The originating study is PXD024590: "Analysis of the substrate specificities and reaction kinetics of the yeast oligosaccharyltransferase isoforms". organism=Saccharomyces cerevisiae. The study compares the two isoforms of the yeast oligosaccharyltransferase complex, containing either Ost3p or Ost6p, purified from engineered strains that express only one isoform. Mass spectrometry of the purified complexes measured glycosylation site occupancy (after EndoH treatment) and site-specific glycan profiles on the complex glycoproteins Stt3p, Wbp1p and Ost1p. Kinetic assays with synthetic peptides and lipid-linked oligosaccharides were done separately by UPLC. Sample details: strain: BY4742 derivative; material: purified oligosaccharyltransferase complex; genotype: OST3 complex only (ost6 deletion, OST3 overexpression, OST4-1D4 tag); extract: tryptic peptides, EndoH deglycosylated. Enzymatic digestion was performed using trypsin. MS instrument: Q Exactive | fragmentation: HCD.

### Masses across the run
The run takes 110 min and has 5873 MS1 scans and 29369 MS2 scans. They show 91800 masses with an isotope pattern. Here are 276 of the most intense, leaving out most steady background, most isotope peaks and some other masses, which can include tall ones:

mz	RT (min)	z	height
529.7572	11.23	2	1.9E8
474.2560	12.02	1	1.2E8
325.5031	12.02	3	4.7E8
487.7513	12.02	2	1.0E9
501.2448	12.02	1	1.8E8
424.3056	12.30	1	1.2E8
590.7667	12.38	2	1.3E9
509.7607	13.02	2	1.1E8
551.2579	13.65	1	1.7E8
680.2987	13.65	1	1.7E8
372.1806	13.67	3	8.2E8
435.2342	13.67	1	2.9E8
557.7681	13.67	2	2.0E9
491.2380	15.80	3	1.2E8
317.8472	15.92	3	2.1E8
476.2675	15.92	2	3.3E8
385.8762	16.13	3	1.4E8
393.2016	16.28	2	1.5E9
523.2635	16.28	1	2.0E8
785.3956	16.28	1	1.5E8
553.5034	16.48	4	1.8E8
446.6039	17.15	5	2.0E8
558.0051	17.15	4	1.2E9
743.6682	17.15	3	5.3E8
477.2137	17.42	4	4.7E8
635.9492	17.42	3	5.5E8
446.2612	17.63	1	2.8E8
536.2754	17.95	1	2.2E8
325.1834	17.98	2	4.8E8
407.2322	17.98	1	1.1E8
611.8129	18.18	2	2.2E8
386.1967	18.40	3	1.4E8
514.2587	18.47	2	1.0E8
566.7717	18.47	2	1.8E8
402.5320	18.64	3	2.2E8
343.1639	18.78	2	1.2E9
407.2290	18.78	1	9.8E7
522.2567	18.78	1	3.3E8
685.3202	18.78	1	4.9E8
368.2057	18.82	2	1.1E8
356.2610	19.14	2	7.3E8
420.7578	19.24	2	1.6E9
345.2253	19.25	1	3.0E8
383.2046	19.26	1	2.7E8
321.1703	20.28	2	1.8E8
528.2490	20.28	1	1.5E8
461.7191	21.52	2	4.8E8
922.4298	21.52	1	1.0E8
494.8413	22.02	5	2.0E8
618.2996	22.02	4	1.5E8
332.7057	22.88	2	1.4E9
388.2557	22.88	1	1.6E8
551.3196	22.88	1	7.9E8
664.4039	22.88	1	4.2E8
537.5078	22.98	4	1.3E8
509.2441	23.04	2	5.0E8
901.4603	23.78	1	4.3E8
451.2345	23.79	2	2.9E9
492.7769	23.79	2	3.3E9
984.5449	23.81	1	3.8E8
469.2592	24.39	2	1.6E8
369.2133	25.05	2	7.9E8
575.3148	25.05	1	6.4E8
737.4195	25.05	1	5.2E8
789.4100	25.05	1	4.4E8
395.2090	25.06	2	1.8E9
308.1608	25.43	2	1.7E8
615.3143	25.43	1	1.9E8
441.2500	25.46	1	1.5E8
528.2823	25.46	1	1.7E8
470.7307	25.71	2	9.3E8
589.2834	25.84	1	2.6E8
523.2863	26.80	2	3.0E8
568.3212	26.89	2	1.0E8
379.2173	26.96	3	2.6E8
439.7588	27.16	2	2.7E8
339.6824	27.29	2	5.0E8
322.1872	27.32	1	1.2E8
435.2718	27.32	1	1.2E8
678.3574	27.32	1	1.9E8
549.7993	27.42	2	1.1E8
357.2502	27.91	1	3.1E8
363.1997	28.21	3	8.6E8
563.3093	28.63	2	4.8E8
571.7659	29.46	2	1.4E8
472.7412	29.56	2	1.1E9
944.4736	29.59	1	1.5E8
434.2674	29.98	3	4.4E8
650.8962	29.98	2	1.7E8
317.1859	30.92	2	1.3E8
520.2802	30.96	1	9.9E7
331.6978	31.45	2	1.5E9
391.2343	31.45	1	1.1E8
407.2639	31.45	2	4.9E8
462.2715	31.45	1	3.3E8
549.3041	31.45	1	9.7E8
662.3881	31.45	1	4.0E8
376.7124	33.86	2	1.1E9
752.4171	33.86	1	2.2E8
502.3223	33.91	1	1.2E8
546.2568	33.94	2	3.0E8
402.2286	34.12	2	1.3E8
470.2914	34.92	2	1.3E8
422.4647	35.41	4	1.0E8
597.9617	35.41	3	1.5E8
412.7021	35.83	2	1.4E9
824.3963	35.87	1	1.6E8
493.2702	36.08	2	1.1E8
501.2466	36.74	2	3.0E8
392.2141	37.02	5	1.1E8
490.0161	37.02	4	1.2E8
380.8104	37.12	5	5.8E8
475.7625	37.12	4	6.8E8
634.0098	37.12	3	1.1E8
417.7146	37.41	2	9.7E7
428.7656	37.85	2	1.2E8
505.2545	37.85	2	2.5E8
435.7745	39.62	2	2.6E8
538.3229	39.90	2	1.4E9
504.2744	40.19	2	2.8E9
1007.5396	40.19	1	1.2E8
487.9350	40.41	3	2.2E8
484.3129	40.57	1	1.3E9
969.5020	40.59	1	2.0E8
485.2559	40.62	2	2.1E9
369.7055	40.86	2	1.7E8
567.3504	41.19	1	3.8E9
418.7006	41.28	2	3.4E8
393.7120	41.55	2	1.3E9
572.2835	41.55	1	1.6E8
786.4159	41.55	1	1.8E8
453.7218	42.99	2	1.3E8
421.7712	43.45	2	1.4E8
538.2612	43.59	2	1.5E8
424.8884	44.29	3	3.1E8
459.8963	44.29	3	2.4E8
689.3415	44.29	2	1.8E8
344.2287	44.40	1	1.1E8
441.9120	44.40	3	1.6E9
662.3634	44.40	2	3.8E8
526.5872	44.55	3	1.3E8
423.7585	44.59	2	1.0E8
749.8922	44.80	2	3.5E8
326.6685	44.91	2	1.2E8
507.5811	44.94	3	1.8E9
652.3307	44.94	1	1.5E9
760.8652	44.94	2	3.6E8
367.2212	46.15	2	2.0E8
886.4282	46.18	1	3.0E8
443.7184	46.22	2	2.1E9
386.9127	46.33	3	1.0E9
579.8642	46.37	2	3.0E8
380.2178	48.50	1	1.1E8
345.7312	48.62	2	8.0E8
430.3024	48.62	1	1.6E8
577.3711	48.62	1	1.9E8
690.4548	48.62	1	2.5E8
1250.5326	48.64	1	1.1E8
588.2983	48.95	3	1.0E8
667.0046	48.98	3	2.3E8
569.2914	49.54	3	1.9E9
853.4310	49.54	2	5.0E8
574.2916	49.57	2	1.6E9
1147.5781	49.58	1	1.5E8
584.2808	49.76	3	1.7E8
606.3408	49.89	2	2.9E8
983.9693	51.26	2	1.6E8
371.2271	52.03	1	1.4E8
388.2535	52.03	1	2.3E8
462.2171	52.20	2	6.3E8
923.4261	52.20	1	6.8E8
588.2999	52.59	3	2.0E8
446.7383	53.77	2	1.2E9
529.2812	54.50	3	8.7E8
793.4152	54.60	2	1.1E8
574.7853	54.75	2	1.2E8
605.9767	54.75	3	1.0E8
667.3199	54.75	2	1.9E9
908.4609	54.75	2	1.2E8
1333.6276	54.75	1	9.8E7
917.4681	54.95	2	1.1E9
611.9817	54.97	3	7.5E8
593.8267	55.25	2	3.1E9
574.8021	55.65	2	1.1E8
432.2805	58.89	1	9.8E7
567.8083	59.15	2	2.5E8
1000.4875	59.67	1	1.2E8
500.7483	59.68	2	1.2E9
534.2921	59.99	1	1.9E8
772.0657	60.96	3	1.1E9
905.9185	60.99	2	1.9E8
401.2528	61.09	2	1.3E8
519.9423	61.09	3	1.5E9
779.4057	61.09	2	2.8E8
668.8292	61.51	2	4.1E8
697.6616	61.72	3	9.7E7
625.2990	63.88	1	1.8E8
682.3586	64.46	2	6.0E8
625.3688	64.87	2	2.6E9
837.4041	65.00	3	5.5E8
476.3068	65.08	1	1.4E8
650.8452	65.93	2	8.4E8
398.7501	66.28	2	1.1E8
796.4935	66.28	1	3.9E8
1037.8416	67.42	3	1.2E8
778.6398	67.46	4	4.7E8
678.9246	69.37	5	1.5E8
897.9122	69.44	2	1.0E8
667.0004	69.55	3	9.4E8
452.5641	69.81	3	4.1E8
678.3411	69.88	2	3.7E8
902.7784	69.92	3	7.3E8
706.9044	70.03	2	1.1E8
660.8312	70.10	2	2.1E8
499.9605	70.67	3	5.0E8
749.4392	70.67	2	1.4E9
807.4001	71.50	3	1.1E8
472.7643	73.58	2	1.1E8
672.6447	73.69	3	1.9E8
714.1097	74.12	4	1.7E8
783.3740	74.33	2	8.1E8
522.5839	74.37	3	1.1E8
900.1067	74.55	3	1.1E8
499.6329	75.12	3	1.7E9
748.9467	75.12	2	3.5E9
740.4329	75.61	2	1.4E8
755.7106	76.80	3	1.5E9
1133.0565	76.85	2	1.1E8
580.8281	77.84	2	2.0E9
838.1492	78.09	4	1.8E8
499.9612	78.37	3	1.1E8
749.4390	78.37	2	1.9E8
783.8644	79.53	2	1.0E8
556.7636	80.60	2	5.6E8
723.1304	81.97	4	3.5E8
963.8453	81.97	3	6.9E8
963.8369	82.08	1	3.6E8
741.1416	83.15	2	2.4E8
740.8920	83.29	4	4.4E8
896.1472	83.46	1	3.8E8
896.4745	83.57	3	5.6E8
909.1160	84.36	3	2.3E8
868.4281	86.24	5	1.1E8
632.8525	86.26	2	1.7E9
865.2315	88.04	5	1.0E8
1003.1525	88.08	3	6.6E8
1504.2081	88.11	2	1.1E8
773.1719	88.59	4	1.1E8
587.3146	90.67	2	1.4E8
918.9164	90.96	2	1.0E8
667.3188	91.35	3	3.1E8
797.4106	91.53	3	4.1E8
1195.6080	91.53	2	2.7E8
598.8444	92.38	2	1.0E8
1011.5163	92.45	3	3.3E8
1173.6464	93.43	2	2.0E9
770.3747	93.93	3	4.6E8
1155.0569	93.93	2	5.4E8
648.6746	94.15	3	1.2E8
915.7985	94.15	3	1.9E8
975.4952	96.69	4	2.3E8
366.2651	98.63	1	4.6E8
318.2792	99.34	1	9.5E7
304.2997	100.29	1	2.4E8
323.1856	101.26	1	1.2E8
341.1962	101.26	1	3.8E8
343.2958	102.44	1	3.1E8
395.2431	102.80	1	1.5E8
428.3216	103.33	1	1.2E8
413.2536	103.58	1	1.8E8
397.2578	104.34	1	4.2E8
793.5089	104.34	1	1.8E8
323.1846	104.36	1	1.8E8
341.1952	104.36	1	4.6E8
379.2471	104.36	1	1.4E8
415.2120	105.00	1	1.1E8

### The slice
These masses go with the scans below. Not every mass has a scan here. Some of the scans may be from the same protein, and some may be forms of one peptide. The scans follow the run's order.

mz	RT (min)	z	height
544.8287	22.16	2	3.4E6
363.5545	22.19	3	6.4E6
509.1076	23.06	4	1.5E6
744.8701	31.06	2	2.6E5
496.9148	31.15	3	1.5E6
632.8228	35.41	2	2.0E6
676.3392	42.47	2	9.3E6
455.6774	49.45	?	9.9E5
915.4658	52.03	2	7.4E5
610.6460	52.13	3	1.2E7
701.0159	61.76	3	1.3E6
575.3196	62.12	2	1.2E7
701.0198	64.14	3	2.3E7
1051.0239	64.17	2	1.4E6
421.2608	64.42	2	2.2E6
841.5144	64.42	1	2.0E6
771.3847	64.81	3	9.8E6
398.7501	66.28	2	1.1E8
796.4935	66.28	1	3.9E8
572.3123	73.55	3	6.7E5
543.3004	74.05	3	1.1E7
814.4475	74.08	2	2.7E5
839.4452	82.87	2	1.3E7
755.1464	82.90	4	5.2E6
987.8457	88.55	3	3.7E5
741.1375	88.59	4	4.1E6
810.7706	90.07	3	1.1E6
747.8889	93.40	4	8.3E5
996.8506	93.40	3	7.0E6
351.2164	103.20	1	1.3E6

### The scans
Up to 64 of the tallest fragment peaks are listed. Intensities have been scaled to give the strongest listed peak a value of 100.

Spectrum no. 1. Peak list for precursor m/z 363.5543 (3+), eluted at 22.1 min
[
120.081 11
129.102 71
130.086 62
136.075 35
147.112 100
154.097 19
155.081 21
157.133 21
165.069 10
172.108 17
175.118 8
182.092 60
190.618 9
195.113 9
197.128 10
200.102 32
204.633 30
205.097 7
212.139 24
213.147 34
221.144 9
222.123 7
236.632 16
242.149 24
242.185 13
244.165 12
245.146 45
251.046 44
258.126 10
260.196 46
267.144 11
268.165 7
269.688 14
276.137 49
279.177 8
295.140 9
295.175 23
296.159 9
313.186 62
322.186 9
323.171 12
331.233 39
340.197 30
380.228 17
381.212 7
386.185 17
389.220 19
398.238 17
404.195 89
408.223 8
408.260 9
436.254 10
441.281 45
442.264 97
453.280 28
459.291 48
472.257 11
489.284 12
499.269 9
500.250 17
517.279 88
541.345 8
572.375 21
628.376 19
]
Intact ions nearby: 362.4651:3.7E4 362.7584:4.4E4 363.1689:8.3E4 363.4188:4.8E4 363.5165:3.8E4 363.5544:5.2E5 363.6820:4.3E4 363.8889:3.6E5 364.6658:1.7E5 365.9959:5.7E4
Putative peptide: M[Oxidation]KQIIQAIK
Match probability: 99%
Also possible: none
Peak annotations:
129.102	y1-H2O
130.086	y1-NH3
147.112	y1
172.108	int(QA-CO)
200.102	int(QA)
212.139	b2-CH4SO
242.149	int(QI)
242.185	y2-H2O
258.126	b2-H2O
260.196	y2
276.137	b2
313.186	int(IQA)
331.233	y3
340.197	b3-CH4SO
386.185	b3-H2O
404.195	b3
441.281	y4-H2O
442.264	y4-NH3
453.280	b4-CH4SO
459.291	y4
489.284	a4
499.269	b4-H2O
500.250	b4-NH3
517.279	b4
572.375	y5

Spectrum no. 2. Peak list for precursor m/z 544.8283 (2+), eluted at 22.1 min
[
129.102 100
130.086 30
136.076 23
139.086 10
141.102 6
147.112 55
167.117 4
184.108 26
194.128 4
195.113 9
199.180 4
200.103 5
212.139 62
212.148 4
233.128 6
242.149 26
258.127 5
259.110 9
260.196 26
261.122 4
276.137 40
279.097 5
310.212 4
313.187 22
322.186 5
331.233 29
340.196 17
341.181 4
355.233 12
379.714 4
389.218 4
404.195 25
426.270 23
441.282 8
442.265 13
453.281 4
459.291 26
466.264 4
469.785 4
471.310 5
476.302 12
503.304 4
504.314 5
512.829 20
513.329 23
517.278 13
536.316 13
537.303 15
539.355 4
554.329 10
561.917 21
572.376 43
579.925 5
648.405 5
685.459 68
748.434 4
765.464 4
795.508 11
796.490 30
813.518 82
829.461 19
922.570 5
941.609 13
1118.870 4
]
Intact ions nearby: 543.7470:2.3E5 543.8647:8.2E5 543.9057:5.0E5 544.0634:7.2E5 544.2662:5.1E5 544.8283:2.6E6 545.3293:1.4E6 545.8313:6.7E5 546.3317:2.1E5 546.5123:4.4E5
Same neutral mass as scan 1, at another charge and at about the same time. Recurring here: scan 1's b2, b3, b4, y1, y2, y3, y4 and y5.
Putative peptide: M[Oxidation]KQIIQAIK
Match probability: 99%
Also possible: none
Peak annotations:
129.102	y1-H2O
130.086	y1-NH3
147.112	y1
200.103	int(QA)
212.139	b2-CH4SO
242.149	int(QI)
258.127	b2-H2O
259.110	b2-NH3
260.196	y2
276.137	b2
313.187	int(IQA)
331.233	y3
340.196	b3-CH4SO
355.233	int(QII)
379.714	b6++
404.195	b3
426.270	int(IIQA)
441.282	y4-H2O
442.265	y4-NH3
453.281	b4-CH4SO
459.291	y4
471.310	y8++
512.829	parent-CH4SO++
513.329	parent-CH4SO++ isotope
517.278	b4
536.316	parent-NH3++
572.376	y5
685.459	y6
765.464	b7-CH4SO
796.490	y7-NH3
813.518	y7
829.461	b7
941.609	y8

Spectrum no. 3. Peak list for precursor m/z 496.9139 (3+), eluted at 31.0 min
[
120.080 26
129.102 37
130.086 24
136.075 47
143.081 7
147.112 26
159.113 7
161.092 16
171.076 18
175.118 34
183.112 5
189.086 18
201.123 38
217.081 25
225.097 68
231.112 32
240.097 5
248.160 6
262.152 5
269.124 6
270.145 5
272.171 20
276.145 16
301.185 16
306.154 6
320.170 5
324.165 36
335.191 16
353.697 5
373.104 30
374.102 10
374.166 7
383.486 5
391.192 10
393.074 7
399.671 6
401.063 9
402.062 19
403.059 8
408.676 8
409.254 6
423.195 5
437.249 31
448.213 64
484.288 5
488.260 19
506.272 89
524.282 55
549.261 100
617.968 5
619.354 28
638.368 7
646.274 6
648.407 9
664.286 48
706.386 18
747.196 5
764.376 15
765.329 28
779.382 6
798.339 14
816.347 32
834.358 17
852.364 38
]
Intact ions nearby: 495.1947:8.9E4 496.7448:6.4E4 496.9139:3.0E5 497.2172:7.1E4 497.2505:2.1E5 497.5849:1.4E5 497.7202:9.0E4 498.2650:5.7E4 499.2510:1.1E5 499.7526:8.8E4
Putative peptide: HSVISISTDTGSER
Match probability: 99%
Also possible: none
Peak annotations:
161.092	int(ST-CO)
171.076	int(ST-H2O)
175.118	y1
183.112	int(IS-H2O)
189.086	int(ST)
201.123	int(IS)
217.081	int(TD)
225.097	b2
306.154	b3-H2O
324.165	b3
353.697	b7-H2O++
374.166	y3-NH3
391.192	y3
409.254	a4
437.249	b4
448.213	y4
506.272	b5-H2O
524.282	b5
549.261	y5
619.354	b6-H2O
646.274	y6-H2O
664.286	y6
706.386	b7-H2O
765.329	y7
834.358	y8-H2O
852.364	y8

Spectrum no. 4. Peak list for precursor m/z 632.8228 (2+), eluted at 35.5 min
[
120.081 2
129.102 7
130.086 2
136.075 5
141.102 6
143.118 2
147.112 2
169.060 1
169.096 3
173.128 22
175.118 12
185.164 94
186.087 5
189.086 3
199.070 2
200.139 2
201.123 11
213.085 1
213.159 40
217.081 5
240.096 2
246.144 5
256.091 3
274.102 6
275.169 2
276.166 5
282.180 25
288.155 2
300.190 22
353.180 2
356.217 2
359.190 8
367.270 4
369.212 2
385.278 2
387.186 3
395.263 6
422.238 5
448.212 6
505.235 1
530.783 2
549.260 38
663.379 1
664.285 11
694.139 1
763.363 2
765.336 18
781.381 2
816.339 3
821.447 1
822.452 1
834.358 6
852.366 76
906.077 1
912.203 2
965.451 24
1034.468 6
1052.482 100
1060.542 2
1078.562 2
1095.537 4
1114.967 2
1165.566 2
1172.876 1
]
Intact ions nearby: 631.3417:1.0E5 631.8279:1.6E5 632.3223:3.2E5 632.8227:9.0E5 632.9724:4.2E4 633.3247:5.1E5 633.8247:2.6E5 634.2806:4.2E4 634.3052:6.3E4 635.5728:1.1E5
Relative to scan 3, this peptide measures about 224.09 Da lighter. The peaks in common include that scan's y1, y4, y5, y6, y7 and y8. Shifted by that mass: that scan's b4 to 213.159 (b2 here), b5 to 300.190 (b3 here).
Putative peptide: VISISTDTGSER
Match probability: 99%
Also possible: none
Peak annotations:
173.128	int(IS-CO)
175.118	y1
185.164	a2
189.086	int(ST)
199.070	int(TD-H2O)
201.123	int(IS)
213.159	b2
217.081	int(TD)
256.091	int(DTG-H2O)
274.102	int(DTG)
282.180	b3-H2O
288.155	int(SIS)
300.190	b3
395.263	b4-H2O
448.212	y4
549.260	y5
664.285	y6
765.336	y7
834.358	y8-H2O
852.366	y8
965.451	y9
1034.468	y10-H2O
1052.482	y10
1165.566	y11

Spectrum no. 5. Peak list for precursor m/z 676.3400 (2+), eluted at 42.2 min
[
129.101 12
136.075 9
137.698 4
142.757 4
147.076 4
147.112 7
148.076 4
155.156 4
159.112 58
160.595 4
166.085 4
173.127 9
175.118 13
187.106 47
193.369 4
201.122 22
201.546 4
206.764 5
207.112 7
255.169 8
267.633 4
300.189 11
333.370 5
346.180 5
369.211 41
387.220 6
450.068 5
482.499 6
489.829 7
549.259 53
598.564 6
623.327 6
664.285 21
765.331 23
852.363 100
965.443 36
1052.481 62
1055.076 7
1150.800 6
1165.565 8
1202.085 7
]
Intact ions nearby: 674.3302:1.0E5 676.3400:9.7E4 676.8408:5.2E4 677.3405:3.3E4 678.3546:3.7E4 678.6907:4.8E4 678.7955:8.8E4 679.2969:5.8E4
Against scan 4, this peptide measures about 87.03 Da heavier. The peaks in common include scan 4's y1, y5, y6, y7, y8, y9, y10 and y11. Moved by the same mass: that scan's b2 to 300.189 (b3 here), b3 to 387.220 (b4 here).
Putative peptide: SVISISTDTGSER
Match probability: 99%
Also possible: none
Peak annotations:
159.112	a2
173.127	int(IS-CO)
175.118	y1
187.106	b2
201.122	int(IS)
300.189	b3
369.211	b4-H2O
387.220	b4
549.259	y5
664.285	y6
765.331	y7
852.363	y8
965.443	y9
1052.481	y10
1165.565	y11

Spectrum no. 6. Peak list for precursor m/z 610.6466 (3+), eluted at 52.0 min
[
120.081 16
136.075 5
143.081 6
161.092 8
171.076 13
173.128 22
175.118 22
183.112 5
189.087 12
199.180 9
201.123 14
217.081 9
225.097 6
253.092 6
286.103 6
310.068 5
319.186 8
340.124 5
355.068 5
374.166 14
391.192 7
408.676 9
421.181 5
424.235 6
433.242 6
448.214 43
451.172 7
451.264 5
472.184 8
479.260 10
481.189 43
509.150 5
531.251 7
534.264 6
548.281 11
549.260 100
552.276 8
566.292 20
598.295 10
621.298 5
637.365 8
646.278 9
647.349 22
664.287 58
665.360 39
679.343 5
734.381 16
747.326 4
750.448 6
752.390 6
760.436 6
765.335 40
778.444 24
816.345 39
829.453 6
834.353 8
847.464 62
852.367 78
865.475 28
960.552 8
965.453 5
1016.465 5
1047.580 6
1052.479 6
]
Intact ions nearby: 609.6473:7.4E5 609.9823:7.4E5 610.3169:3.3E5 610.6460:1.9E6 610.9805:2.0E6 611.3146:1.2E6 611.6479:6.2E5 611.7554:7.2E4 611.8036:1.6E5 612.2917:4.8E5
Against scan 3, this peptide measures about 341.20 Da heavier. Shared peaks include that scan's y1, y3, y4, y5, y6, y7 and y8. Moved by the same mass: scan 3's b2 to 566.292 (b5 here), b3 to 665.360 (b6 here), b4 to 778.444 (b7 here), b5 to 865.475 (b8 here).
Putative peptide: ILDHSVISISTDTGSER
Match probability: 99%
Also possible: none
Peak annotations:
161.092	int(ST-CO)
171.076	int(ST-H2O)
173.128	int(IS-CO)
175.118	y1
183.112	int(IS-H2O)
189.087	int(ST)
199.180	a2
201.123	int(IS)
217.081	int(TD)
225.097	int(HS)
253.092	int(DH)
340.124	int(DHS)
374.166	y3-NH3
391.192	y3
424.235	b8-H2O++
433.242	b8++
448.214	y4
451.264	a4
479.260	b4
531.251	y5-H2O
548.281	b5-H2O
549.260	y5
566.292	b5
637.365	a6
646.278	y6-H2O
647.349	b6-H2O
664.287	y6
665.360	b6
747.326	y7-H2O
750.448	a7
760.436	b7-H2O
765.335	y7
778.444	b7
834.353	y8-H2O
847.464	b8-H2O
852.367	y8
865.475	b8
960.552	b9-H2O
965.453	y9
1047.580	b10-H2O
1052.479	y10

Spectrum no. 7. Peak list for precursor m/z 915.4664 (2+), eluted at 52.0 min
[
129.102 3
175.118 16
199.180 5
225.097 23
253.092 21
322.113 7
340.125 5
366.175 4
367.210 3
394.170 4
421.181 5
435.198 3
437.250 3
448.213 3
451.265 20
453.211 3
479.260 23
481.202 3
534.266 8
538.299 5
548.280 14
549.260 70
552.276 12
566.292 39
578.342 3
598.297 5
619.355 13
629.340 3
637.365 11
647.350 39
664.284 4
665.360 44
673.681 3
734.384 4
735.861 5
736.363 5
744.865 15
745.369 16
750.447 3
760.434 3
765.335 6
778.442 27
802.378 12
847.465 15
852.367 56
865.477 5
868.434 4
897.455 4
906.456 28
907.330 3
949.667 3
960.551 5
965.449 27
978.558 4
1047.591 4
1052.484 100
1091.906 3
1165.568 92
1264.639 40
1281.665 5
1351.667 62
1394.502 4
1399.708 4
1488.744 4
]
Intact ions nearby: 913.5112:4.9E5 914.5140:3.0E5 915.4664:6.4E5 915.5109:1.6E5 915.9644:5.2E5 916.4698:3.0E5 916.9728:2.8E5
The same neutral mass as scan 6, at another charge and at about the same time. Shared peaks include that scan's y1, y4, y5, y6, y7, y8, y9 and y10.
Putative peptide: ILDHSVISISTDTGSER
Match probability: 99%
Also possible: none
Peak annotations:
175.118	y1
199.180	a2
225.097	int(HS)
253.092	int(DH)
322.113	int(DHS-H2O)
340.125	int(DHS)
366.175	int(LDH)
437.250	int(HSVI)
448.213	y4
451.265	a4
453.211	int(LDHS)
479.260	b4
538.299	a5
548.280	b5-H2O
549.260	y5
566.292	b5
637.365	a6
647.350	b6-H2O
664.284	y6
665.360	b6
735.861	y14-H2O++
736.363	y14-H2O++ isotope
744.865	y14++
745.369	y14++ isotope
750.447	a7
760.434	b7-H2O
765.335	y7
778.442	b7
802.378	y15++
847.465	b8-H2O
852.367	y8
865.477	b8
906.456	parent-H2O++
960.551	b9-H2O
965.449	y9
978.558	b9
1052.484	y10
1165.568	y11
1264.639	y12
1281.665	b12
1351.667	y13

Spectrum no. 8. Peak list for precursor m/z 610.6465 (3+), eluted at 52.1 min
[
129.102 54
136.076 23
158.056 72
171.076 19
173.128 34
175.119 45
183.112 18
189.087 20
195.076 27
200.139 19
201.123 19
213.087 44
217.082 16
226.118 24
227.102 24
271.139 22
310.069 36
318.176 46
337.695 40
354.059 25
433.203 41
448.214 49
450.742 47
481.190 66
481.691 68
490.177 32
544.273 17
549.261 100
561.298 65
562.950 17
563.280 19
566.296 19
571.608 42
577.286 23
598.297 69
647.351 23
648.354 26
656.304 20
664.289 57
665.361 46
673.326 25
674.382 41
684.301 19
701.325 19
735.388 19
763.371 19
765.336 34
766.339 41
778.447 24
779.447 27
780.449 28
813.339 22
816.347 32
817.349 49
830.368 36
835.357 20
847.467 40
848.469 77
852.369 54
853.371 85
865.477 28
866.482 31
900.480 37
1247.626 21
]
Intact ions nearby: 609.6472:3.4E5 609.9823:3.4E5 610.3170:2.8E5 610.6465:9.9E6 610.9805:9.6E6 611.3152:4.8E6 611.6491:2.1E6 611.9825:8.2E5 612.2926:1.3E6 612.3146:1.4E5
Same precursor as scan 6 and at about the same time. The peaks in common include that scan's b7, b8, y1, y4, y5, y6, y7 and y8.
Putative peptide: ILDHSVISISTDTGSER
Match probability: 99%
Also possible: none
Peak annotations:
175.119	y1
448.214	y4
549.261	y5
566.296	b5
647.351	b6-H2O
664.289	y6
665.361	b6
765.336	y7
778.447	b7
847.467	b8-H2O
852.369	y8
865.477	b8

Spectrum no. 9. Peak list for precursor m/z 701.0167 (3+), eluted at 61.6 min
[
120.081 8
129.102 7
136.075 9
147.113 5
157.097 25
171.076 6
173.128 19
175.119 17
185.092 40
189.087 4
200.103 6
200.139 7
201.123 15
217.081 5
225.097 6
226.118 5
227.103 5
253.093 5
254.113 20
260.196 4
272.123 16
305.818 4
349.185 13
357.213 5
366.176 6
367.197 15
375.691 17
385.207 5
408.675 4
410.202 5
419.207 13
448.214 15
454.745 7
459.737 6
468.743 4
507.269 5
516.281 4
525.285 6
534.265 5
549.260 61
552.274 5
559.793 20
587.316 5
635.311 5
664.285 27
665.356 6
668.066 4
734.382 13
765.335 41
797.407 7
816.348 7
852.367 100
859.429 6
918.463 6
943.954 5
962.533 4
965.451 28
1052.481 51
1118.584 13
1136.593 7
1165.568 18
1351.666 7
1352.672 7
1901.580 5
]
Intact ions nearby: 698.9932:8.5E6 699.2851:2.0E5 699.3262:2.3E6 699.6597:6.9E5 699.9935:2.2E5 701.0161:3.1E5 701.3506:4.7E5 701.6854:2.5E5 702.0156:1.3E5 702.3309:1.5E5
Compared with scan 7, this peptide measures about 271.11 Da heavier. Recurring here: that scan's y5, y6, y7, y8, y9, y10, y11 and y13. Shifted by that mass: scan 7's b8 to 1136.593 (b11 here).
Putative peptide: SPSILDHSVISISTDTGSER
Match probability: 99%
Also possible: none
Peak annotations:
157.097	a2
171.076	int(ST-H2O)
173.128	int(SI-CO)
175.119	y1
185.092	b2
189.087	int(ST)
201.123	int(SI)
217.081	int(TD)
225.097	int(HS)
253.093	int(DH)
254.113	b3-H2O
272.123	b3
357.213	a4
366.176	int(LDH)
367.197	b4-H2O
375.691	b7++
385.207	b4
410.202	b8-H2O++
419.207	b8++
448.214	y4
459.737	b9-H2O++
468.743	b9++
516.281	b10-H2O++
525.285	b10++
549.260	y5
559.793	b11-H2O++
664.285	y6
765.335	y7
852.367	y8
918.463	b9-H2O
965.451	y9
1052.481	y10
1118.584	b11-H2O
1136.593	b11
1165.568	y11
1351.666	y13
1352.672	y13 isotope

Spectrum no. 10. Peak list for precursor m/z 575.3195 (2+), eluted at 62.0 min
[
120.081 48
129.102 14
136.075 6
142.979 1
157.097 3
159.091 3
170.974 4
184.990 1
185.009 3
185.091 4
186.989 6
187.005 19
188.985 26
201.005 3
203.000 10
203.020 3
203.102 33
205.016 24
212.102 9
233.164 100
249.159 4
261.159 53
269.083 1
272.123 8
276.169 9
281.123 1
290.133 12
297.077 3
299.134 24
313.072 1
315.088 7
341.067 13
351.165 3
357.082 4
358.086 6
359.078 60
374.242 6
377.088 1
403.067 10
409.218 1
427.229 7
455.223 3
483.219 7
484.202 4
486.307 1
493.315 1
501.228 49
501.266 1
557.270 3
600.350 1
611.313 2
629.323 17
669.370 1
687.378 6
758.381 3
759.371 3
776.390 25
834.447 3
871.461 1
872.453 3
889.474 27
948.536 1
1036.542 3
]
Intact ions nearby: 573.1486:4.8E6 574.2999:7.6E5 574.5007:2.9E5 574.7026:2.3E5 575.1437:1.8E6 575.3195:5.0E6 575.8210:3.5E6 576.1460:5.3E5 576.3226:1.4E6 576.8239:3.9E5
Putative peptide: LFIFKPNSPS
Match probability: 99%
Also possible: none
Peak annotations:
120.081	F immonium
185.091	y2-H2O
203.102	y2
212.102	int(PN)
233.164	a2
261.159	b2
272.123	y3-H2O
276.169	int(FK)
281.123	int(PNS-H2O)
290.133	y3
299.134	int(PNS)
374.242	b3
427.229	int(KPNS)
483.219	y5-H2O
484.202	y5-NH3
486.307	int(IFKP)
501.228	y5
611.313	y6-H2O
629.323	y6
758.381	y7-H2O
759.371	y7-NH3
776.390	y7
871.461	y8-H2O
872.453	y8-NH3
889.474	y8
1036.542	y9

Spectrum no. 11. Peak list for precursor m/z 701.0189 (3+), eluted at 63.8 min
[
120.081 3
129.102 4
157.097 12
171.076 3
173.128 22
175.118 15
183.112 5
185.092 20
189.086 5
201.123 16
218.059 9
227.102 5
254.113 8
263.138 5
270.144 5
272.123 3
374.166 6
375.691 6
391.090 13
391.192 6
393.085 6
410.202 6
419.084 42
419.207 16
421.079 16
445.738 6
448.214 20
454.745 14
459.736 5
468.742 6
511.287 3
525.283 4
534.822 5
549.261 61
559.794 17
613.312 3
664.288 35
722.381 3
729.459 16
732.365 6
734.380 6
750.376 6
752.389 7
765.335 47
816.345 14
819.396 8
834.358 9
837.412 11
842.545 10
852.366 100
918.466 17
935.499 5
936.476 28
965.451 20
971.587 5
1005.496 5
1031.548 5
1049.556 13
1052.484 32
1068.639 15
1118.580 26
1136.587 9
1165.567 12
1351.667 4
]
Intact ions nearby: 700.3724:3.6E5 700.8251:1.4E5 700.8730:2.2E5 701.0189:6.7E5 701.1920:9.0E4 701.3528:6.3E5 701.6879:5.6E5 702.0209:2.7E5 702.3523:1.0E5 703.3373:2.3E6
Same precursor as scan 9, but 2 min later. Recurring here: that scan's y5, y6, y7, y8, y9, y10, y11 and y13.
Putative peptide: SPSILDHSVISISTDTGSER
Match probability: 99%
Also possible: none
Peak annotations:
157.097	a2
171.076	int(ST-H2O)
173.128	int(SI-CO)
175.118	y1
183.112	int(SI-H2O)
185.092	b2
189.086	int(ST)
201.123	int(SI)
254.113	b3-H2O
272.123	b3
374.166	y3-NH3
375.691	b7++
391.192	y3
410.202	b8-H2O++
419.207	b8++
448.214	y4
459.736	b9-H2O++
468.742	b9++
525.283	b10++
549.261	y5
559.794	b11-H2O++
613.312	b6
664.288	y6
722.381	a7
732.365	b7-H2O
750.376	b7
765.335	y7
819.396	b8-H2O
834.358	y8-H2O
837.412	b8
852.366	y8
918.466	b9-H2O
936.476	b9
965.451	y9
1031.548	b10-H2O
1049.556	b10
1052.484	y10
1118.580	b11-H2O
1136.587	b11
1165.567	y11
1351.667	y13

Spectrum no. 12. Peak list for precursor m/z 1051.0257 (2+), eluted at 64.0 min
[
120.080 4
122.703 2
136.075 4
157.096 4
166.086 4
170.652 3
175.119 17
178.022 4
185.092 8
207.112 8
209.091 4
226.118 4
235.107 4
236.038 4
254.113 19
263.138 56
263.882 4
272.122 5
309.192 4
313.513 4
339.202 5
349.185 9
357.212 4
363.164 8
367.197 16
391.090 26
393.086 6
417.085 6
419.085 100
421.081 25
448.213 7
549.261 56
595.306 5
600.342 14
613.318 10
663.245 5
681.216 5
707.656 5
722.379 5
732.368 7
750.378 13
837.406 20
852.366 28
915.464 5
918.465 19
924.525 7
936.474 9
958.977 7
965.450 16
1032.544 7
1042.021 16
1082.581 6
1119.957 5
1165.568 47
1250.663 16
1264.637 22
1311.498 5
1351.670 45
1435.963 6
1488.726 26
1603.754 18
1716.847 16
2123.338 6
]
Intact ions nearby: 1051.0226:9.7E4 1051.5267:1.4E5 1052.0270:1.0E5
The same neutral mass as scan 11, at another charge and at about the same time. Shared peaks include that scan's b9, y1, y4, y5, y8, y9, y11 and y13.
Putative peptide: SPSILDHSVISISTDTGSER
Match probability: 99%
Also possible: none
Peak annotations:
157.096	a2
175.119	y1
185.092	b2
254.113	b3-H2O
272.122	b3
367.197	b4-H2O
448.213	y4
549.261	y5
595.306	b6-H2O
613.318	b6
722.379	a7
732.368	b7-H2O
750.378	b7
837.406	b8
852.366	y8
915.464	y17++
918.465	b9-H2O
936.474	b9
958.977	y18++
965.450	y9
1042.021	parent-H2O++
1165.568	y11
1264.637	y12
1351.670	y13
1488.726	y14
1603.754	y15
1716.847	y16

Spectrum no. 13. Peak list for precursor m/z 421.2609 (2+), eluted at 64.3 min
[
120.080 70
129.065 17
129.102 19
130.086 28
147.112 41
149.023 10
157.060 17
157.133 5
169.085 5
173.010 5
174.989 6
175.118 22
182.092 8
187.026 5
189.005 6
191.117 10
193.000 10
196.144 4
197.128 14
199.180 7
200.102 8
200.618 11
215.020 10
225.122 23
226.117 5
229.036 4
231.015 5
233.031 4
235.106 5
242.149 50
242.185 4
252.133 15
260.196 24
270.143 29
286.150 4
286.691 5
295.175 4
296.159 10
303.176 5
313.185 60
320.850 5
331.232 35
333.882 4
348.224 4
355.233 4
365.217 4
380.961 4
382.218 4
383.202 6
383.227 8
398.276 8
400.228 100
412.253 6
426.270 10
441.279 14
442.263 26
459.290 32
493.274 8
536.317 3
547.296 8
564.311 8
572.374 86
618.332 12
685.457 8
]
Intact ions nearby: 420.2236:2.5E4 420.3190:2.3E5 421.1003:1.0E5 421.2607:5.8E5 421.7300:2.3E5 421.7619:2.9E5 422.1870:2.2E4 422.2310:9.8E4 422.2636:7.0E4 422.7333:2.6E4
Against scan 1, the neutral mass is about 247.13 Da lighter. Shared peaks include that scan's y1, y2, y3, y4 and y5. Moved by the same mass: that scan's b3 to 157.060 (b1 here), b4 to 270.143 (b2 here).
Putative peptide: [Formyl]-QIIQAIK
Match probability: 90%
Also possible: none
Peak annotations:
129.065	a1
129.102	y1-H2O
130.086	y1-NH3
147.112	y1
157.060	b1
200.102	int(QA)
242.149	a2
242.185	y2-H2O
252.133	b2-H2O
260.196	y2
270.143	b2
286.691	y5++
313.185	int(IQA)
331.232	y3
355.233	a3
365.217	b3-H2O
383.227	b3
412.253	parent-H2O++
426.270	int(IIQA)
441.279	y4-H2O
442.263	y4-NH3
459.290	y4
493.274	b4-H2O
564.311	b5-H2O
572.374	y5
685.457	y6

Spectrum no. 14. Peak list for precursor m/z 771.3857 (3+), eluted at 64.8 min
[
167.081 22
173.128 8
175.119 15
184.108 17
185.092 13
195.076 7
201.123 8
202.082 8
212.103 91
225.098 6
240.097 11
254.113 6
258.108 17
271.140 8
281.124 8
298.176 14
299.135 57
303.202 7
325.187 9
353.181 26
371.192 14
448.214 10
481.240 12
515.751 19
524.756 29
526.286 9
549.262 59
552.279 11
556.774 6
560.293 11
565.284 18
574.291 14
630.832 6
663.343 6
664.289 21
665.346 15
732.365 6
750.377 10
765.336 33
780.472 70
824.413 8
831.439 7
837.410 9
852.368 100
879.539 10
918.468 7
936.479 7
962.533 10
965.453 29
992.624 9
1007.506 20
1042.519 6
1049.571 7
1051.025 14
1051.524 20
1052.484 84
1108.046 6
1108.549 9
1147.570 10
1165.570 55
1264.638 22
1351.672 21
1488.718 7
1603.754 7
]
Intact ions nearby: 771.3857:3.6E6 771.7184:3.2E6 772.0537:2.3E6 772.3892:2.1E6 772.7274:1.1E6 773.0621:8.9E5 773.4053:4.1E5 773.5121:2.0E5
Relative to scan 12, the neutral mass is about 211.10 Da heavier. Recurring here: that scan's y5, y8, y9, y11, y12, y13, y14 and y15. Moved by the same mass: that scan's b6 to 824.413 (b8 here), b9 to 1147.570 (b11 here).
Putative peptide: PNSPSILDHSVISISTDTGSER
Match probability: 99%
Also possible: none
Peak annotations:
167.081	int(SP-H2O)
173.128	int(SI-CO)
175.119	y1
184.108	a2
185.092	int(SP)
195.076	b2-NH3
201.123	int(SI)
202.082	int(NS)
212.103	b2
225.098	int(HS)
271.140	a3
281.124	b3-H2O
298.176	int(PSI)
299.135	b3
448.214	y4
481.240	b9++
515.751	b10-H2O++
524.756	b10++
526.286	int(PSILD)
549.262	y5
565.284	b11-H2O++
574.291	b11++
630.832	b12++
663.343	int(PSILDH)
664.289	y6
665.346	b13-H2O++
765.336	y7
824.413	b8
852.368	y8
965.453	y9
1007.506	y19++
1042.519	y20-NH3++
1051.025	y20++
1051.524	y20++ isotope
1052.484	y10
1108.046	y21++
1108.549	y21++ isotope
1147.570	b11
1165.570	y11
1264.638	y12
1351.672	y13
1488.718	y14
1603.754	y15

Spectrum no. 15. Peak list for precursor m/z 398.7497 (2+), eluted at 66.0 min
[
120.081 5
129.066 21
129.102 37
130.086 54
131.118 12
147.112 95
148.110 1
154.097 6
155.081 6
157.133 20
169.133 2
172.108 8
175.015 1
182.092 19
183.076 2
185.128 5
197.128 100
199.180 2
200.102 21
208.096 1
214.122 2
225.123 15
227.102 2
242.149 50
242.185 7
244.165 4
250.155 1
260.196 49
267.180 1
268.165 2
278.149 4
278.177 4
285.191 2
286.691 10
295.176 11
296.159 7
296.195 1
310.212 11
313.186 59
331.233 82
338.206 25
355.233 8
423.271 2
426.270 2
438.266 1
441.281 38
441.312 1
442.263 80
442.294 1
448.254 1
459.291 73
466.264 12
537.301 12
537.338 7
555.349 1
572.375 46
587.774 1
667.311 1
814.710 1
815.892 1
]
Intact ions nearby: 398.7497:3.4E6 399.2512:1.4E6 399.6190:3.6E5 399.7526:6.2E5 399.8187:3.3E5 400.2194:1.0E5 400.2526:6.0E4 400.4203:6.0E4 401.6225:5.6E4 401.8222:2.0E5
Against scan 13, this peptide measures about 45.02 Da lighter. Recurring here: scan 13's y1, y2, y3, y4, y5 and y5++. Moved by the same mass: scan 13's b2 to 225.123, b3 to 338.206.
Putative peptide: [Gln->pyro-Glu]-QIIQAIK
Match probability: 99%
Also possible: none
Peak annotations:
129.102	y1-H2O
130.086	y1-NH3
147.112	y1
157.133	int(AI-CO)
172.108	int(QA-CO)
185.128	int(AI)
197.128	a2
200.102	int(QA)
208.096	b2-NH3
225.123	b2
242.149	int(IQ)
242.185	y2-H2O
260.196	y2
278.177	y5-NH3++
286.691	y5++
310.212	a3
313.186	int(IQA)
331.233	y3
338.206	b3
355.233	int(IIQ)
426.270	int(IIQA)
438.266	a4
441.281	y4-H2O
442.263	y4-NH3
448.254	b4-H2O
459.291	y4
466.264	b4
537.301	b5
555.349	y5-NH3
572.375	y5

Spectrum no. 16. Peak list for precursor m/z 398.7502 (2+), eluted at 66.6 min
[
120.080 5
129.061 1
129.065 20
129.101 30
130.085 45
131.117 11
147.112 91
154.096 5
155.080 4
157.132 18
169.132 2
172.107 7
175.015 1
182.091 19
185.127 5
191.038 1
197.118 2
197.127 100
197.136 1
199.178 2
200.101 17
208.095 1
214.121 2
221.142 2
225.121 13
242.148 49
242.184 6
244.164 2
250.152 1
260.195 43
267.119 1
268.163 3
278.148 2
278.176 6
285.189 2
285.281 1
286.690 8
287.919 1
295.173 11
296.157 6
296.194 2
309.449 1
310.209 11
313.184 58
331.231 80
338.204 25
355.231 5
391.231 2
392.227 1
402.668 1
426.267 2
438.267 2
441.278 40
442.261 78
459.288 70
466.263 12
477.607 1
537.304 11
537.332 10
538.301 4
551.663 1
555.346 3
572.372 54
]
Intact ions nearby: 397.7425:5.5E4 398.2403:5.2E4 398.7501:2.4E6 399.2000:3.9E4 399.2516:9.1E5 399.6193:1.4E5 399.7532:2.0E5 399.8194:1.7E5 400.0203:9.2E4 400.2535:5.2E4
The same precursor as scan 15. Shared peaks include that scan's b4, b5, y1, y2, y3, y4, y5 and y5++.
Putative peptide: [Gln->pyro-Glu]-QIIQAIK
Match probability: 99%
Also possible: none
Peak annotations:
129.101	y1-H2O
130.085	y1-NH3
147.112	y1
157.132	int(AI-CO)
172.107	int(QA-CO)
185.127	int(AI)
197.127	a2
200.101	int(QA)
208.095	b2-NH3
225.121	b2
242.148	int(IQ)
242.184	y2-H2O
260.195	y2
278.176	y5-NH3++
286.690	y5++
310.209	a3
313.184	int(IQA)
331.231	y3
338.204	b3
355.231	int(IIQ)
426.267	int(IIQA)
438.267	a4
441.278	y4-H2O
442.261	y4-NH3
459.288	y4
466.263	b4
537.304	b5
555.346	y5-NH3
572.372	y5

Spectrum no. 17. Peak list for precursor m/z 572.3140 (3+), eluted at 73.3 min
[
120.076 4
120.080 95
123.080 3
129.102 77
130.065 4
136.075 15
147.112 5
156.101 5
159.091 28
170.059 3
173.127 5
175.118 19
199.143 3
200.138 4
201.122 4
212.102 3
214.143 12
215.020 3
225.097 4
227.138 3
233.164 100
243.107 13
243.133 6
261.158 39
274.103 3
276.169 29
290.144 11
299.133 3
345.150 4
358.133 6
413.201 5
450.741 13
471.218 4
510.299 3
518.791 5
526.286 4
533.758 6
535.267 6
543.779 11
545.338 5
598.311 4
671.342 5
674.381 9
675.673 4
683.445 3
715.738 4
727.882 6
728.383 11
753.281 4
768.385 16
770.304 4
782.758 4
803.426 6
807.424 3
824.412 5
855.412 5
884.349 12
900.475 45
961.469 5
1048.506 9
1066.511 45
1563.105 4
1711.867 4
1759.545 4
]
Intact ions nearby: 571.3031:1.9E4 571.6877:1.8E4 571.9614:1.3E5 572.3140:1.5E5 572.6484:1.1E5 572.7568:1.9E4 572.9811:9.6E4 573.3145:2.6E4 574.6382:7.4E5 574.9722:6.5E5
Against scan 10, this peptide measures about 565.30 Da heavier. The peaks in common include scan 10's b2. Shifted by that mass: scan 10's y2 to 768.385 (y7 here), y3 to 855.412 (y8 here), y5 to 1066.511 (y10 here).
Putative peptide: LFIFKPNSPSILDHS
Match probability: 90%
Also possible: none
Peak annotations:
120.080	F immonium
173.127	int(SI-CO)
201.122	int(SI)
212.102	int(PN)
225.097	y2-H2O
233.164	a2
243.107	y2
261.158	b2
276.169	int(FK)
299.133	int(PNS)
358.133	y3
471.218	y4
526.286	int(PSILD)
533.758	y10++
727.882	y13++
768.385	y7
855.412	y8
1048.506	y10-H2O
1066.511	y10

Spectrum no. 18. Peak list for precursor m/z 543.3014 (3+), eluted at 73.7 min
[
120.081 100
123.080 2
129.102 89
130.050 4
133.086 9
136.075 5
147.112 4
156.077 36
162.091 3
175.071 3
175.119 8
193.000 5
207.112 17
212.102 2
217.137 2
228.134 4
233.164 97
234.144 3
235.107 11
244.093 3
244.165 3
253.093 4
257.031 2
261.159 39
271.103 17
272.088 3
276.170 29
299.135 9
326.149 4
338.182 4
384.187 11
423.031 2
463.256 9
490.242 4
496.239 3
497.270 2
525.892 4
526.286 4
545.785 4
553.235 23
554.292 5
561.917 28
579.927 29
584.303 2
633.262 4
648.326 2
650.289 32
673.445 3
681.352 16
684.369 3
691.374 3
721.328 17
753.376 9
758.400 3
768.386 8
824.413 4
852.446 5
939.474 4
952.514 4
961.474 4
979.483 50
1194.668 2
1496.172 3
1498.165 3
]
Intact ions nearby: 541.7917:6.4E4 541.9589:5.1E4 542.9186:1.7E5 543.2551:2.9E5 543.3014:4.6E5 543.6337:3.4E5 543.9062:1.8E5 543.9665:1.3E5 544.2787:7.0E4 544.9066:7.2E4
Compared with scan 17, this peptide measures about 87.04 Da lighter. The peaks in common include scan 17's b2. Moved by the same mass: that scan's y3 to 271.103 (y2 here), y4 to 384.187 (y3 here), y7 to 681.352 (y6 here), y8 to 768.386 (y7 here), y10 to 979.483 (y9 here).
Putative peptide: LFIFKPNSPSILDH
Match probability: 99%
Also possible: none
Peak annotations:
120.081	F immonium
156.077	y1
212.102	int(PN)
233.164	a2
253.093	y2-H2O
261.159	b2
271.103	y2
276.170	int(FK)
299.135	int(PNS)
384.187	y3
490.242	y9++
497.270	y4
526.286	int(PSILD)
554.292	y10++
584.303	y5
681.352	y6
684.369	y12++
768.386	y7
961.474	y9-H2O
979.483	y9

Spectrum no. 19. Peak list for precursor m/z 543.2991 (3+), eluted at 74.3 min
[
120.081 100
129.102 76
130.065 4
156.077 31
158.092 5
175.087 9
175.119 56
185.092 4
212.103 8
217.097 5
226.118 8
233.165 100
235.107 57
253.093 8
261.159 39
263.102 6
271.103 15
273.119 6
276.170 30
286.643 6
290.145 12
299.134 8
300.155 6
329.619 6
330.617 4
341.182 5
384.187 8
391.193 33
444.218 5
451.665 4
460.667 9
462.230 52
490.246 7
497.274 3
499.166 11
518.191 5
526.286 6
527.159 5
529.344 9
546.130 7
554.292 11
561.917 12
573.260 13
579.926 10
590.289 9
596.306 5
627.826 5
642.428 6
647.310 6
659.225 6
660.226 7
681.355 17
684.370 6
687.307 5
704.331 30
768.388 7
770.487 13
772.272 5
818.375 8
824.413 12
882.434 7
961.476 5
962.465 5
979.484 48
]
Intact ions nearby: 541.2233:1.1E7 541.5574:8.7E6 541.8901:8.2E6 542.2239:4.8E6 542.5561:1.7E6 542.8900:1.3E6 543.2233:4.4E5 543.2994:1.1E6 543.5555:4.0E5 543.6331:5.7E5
The same precursor as scan 18. The peaks in common include that scan's y3, y4, y6, y7, y9, y9++, y10++ and y12++.
Putative peptide: LFIFKPNSPSILDH
Match probability: 99%
Also possible: none
Peak annotations:
120.081	F immonium
156.077	y1
185.092	int(SP)
212.103	int(PN)
233.165	a2
253.093	y2-H2O
261.159	b2
271.103	y2
276.170	int(FK)
299.134	int(PNS)
341.182	y6++
384.187	y3
490.246	y9++
497.274	y4
526.286	int(PSILD)
554.292	y10++
596.306	int(PNSPSI)
627.826	y11++
681.355	y6
684.370	y12++
768.388	y7
882.434	y8
961.476	y9-H2O
962.465	y9-NH3
979.484	y9

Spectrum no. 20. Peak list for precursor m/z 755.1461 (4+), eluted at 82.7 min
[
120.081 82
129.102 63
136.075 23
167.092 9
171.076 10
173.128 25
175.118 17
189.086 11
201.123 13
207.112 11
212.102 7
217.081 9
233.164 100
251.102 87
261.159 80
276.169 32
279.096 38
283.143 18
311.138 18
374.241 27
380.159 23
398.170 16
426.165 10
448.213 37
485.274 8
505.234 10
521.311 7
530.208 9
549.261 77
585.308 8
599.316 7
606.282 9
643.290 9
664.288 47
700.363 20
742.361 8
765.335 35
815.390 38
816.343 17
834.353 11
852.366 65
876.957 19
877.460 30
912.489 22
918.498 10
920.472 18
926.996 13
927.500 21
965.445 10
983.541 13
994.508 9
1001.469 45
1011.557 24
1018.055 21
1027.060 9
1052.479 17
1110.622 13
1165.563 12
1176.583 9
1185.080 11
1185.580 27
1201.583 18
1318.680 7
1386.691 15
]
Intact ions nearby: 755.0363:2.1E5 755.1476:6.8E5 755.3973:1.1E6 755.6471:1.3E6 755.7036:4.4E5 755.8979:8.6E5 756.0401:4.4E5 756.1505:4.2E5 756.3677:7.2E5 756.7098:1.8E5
Putative peptide: LFIFKPNSPSILDH[Carbamidomethyl]SVISISTDTGSER
Match probability: 45%
Also possible: LFIFK[Carbamidomethyl]PNSPSILDHSVISISTDTGSER [10%]; LFIFKPNSPSILD[Carbamidomethyl]HSVISISTDTGSER [10%]
Localization is not certain.
Peak annotations for the leading candidate:
120.081	F immonium
171.076	int(ST-H2O)
173.128	int(SI-CO)
175.118	y1
189.086	int(ST)
201.123	int(SI)
212.102	int(PN)
217.081	int(TD)
233.164	a2
261.159	b2
276.169	int(FK)
374.241	b3
448.213	y4
521.311	b4
549.261	y5
585.308	b15+++
664.288	y6
765.335	y7
834.353	y8-H2O
852.366	y8
877.460	b15++
926.996	b16++
927.500	b16++ isotope
965.445	y9
983.541	b17++
1018.055	b18-H2O++
1027.060	b18++
1052.479	y10
1165.563	y11
1185.080	y22++
1185.580	y22++ isotope

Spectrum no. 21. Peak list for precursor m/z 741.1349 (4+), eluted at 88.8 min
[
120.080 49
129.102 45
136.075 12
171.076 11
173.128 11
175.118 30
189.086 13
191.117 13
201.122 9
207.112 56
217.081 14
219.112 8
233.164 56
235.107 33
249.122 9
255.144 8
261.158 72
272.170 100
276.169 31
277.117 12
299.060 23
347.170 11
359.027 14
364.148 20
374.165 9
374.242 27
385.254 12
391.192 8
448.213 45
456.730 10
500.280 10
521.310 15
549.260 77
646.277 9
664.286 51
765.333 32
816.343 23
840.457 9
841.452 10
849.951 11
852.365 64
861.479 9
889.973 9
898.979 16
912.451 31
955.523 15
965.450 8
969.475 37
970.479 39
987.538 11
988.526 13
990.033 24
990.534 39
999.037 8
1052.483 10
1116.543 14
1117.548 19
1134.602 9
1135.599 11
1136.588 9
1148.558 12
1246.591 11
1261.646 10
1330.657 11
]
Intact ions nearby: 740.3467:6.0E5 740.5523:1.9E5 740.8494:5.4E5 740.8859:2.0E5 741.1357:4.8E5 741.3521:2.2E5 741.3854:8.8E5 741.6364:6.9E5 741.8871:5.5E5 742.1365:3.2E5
Against scan 14, this peptide measures about 649.38 Da heavier. Recurring here: scan 14's y1, y4, y5, y6, y7, y8, y9 and y10. Moved by the same mass, divided by the ion's charge: that scan's b2 to 861.479 (b7 here), b11++ to 898.979 (b16++ here), b12++ to 955.523 (b17++ here).
Putative peptide: LFIFKPN[Deamidated]SPSILDHSVISISTDTGSER
Match probability: 95%
Also possible: none
Peak annotations:
120.080	F immonium
171.076	int(ST-H2O)
173.128	int(SI-CO)
175.118	y1
189.086	int(ST)
201.122	int(SI)
217.081	int(TD)
233.164	a2
261.158	b2
276.169	int(FK)
374.165	y3-NH3
374.242	b3
391.192	y3
448.213	y4
521.310	b4
549.260	y5
646.277	y6-H2O
664.286	y6
765.333	y7
852.365	y8
861.479	b7
889.973	b16-H2O++
898.979	b16++
955.523	b17++
965.450	y9
990.033	b18-H2O++
990.534	b18-H2O++ isotope
999.037	b18++
1052.483	y10

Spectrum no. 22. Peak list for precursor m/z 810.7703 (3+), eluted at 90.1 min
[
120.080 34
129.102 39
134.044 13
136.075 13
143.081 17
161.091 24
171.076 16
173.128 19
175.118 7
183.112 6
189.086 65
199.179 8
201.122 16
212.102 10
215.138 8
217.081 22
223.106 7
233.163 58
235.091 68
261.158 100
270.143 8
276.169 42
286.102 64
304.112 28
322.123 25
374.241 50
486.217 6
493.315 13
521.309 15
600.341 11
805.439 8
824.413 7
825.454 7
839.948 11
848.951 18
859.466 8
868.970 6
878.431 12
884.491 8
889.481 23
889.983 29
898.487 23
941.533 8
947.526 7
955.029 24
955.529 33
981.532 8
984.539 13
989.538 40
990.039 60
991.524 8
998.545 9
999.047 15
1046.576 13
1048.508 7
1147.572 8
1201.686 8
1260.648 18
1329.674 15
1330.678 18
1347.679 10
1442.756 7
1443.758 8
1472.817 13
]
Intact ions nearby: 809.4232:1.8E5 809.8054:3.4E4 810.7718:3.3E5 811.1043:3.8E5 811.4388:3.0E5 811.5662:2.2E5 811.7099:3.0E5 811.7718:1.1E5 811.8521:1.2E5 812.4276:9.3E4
Compared with scan 21, this peptide measures about 531.22 Da lighter. Recurring here: scan 21's b2, b3 and b4.
Putative peptide: LFIFKPNSPSILDHSVISISTD
Match probability: 99%
Also possible: none
Peak annotations:
120.080	F immonium
134.044	y1
161.091	int(ST-CO)
171.076	int(ST-H2O)
173.128	int(SI-CO)
183.112	int(SI-H2O)
189.086	int(ST)
201.122	int(SI)
212.102	int(PN)
217.081	y2-H2O
233.163	a2
235.091	y2
261.158	b2
276.169	int(FK)
304.112	y3-H2O
322.123	y3
374.241	b3
493.315	a4
521.309	b4
805.439	b14++
839.948	b15-H2O++
848.951	b15++
889.481	b16-H2O++
889.983	b16-H2O++ isotope
898.487	b16++
947.526	b8
955.029	b17++
955.529	b17++ isotope
989.538	b18-H2O++
990.039	b18-NH3++
998.545	b18++
999.047	b18++ isotope
1046.576	b19-NH3++
1472.817	b13

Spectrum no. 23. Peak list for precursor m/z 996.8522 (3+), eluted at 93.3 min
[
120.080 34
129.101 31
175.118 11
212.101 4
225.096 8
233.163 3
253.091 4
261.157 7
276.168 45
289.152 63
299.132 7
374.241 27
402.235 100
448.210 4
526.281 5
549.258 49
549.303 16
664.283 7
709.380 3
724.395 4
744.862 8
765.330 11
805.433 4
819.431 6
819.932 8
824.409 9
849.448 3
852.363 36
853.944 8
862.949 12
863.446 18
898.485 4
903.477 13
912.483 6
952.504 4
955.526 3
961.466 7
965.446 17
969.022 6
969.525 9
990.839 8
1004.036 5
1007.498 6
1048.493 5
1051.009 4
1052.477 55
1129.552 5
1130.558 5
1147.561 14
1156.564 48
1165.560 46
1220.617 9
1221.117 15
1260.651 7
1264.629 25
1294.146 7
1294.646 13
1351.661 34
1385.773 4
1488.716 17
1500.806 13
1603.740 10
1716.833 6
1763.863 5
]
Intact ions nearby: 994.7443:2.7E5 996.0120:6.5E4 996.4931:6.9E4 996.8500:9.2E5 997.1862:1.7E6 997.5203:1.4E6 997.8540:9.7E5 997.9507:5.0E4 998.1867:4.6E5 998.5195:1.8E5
Compared with scan 21, the neutral mass is about 27.02 Da heavier. Shared peaks include scan 21's y1, y4, y5, y6, y7, y8, y9 and y10. Shifted by that mass, divided by the ion's charge: that scan's b16++ to 912.483, b17++ to 969.022.
Putative peptide: [Formyl]-LFIFKPNSPSILDHSVISISTDTGSER
Match probability: 85%
Also possible: none
Peak annotations:
120.080	F immonium
175.118	y1
212.101	int(PN)
225.096	int(HS)
253.091	int(DH)
261.157	a2
276.168	int(FK)
289.152	b2
299.132	int(PNS)
374.241	a3
402.235	b3
448.210	y4
526.281	int(PSILD)
549.258	y5
549.303	b4
664.283	y6
744.862	y14++
765.330	y7
819.431	b14++
819.932	b14++ isotope
852.363	y8
853.944	b15-H2O++
862.949	b15++
863.446	b15++ isotope
903.477	b16-H2O++
912.483	b16++
965.446	y9
969.022	b17++
969.525	b17++ isotope
990.839	parent-H2O+++
1007.498	y19++
1051.009	y20++
1052.477	y10
1156.564	y22++
1165.560	y11
1220.617	y23++
1221.117	y23++ isotope
1264.629	y12
1294.146	y24++
1294.646	y24++ isotope
1351.661	y13
1385.773	b12
1488.716	y14
1500.806	b13
1603.740	y15
1716.833	y16

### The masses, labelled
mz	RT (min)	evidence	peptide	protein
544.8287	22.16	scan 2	M[Oxidation]KQIIQAIK	OST3
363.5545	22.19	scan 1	M[Oxidation]KQIIQAIK	OST3
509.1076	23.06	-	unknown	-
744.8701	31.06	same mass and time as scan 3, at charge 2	HSVISISTDTGSER	OST3
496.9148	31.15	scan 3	HSVISISTDTGSER	OST3
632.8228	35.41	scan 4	VISISTDTGSER	OST3
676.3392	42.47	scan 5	SVISISTDTGSER	OST3
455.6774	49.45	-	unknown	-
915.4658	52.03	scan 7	ILDHSVISISTDTGSER	OST3
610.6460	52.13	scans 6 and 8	ILDHSVISISTDTGSER	OST3
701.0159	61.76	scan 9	SPSILDHSVISISTDTGSER	OST3
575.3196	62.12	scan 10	LFIFKPNSPS	OST3
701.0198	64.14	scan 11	SPSILDHSVISISTDTGSER	OST3
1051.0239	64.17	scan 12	SPSILDHSVISISTDTGSER	OST3
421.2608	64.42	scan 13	[Formyl]-QIIQAIK	OST3
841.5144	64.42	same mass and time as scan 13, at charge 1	[Formyl]-QIIQAIK	OST3
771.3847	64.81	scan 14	PNSPSILDHSVISISTDTGSER	OST3
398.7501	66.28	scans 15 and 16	[Gln->pyro-Glu]-QIIQAIK	OST3
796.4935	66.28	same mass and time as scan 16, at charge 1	[Gln->pyro-Glu]-QIIQAIK	OST3
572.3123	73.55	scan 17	LFIFKPNSPSILDHS	OST3
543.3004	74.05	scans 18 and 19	LFIFKPNSPSILDH	OST3
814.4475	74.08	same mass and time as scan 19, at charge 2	LFIFKPNSPSILDH	OST3
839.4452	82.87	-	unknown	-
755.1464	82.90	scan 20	LFIFKPNSPSILDH[Carbamidomethyl]SVISISTDTGSER (only a guess)	OST3, if the peptide is right
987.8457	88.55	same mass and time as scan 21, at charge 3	LFIFKPN[Deamidated]SPSILDHSVISISTDTGSER	OST3
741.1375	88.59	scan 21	LFIFKPN[Deamidated]SPSILDHSVISISTDTGSER	OST3
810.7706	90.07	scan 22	LFIFKPNSPSILDHSVISISTD	OST3
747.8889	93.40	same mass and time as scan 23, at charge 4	[Formyl]-LFIFKPNSPSILDHSVISISTDTGSER	OST3
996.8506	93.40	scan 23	[Formyl]-LFIFKPNSPSILDHSVISISTDTGSER	OST3
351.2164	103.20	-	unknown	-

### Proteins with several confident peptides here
- Scans 1, 2, 3, 4, 5, 6, 7, 8, 9, 10, 11, 12, 13, 14, 15, 16, 17, 18, 19, 21, 22 and 23: 13 peptides of Dolichyl-diphosphooligosaccharide--protein glycosyltransferase subunit 3 (OST3, P48439). These scans cover residues 135-170 of its 350 residues. Scan 20 may belong here too.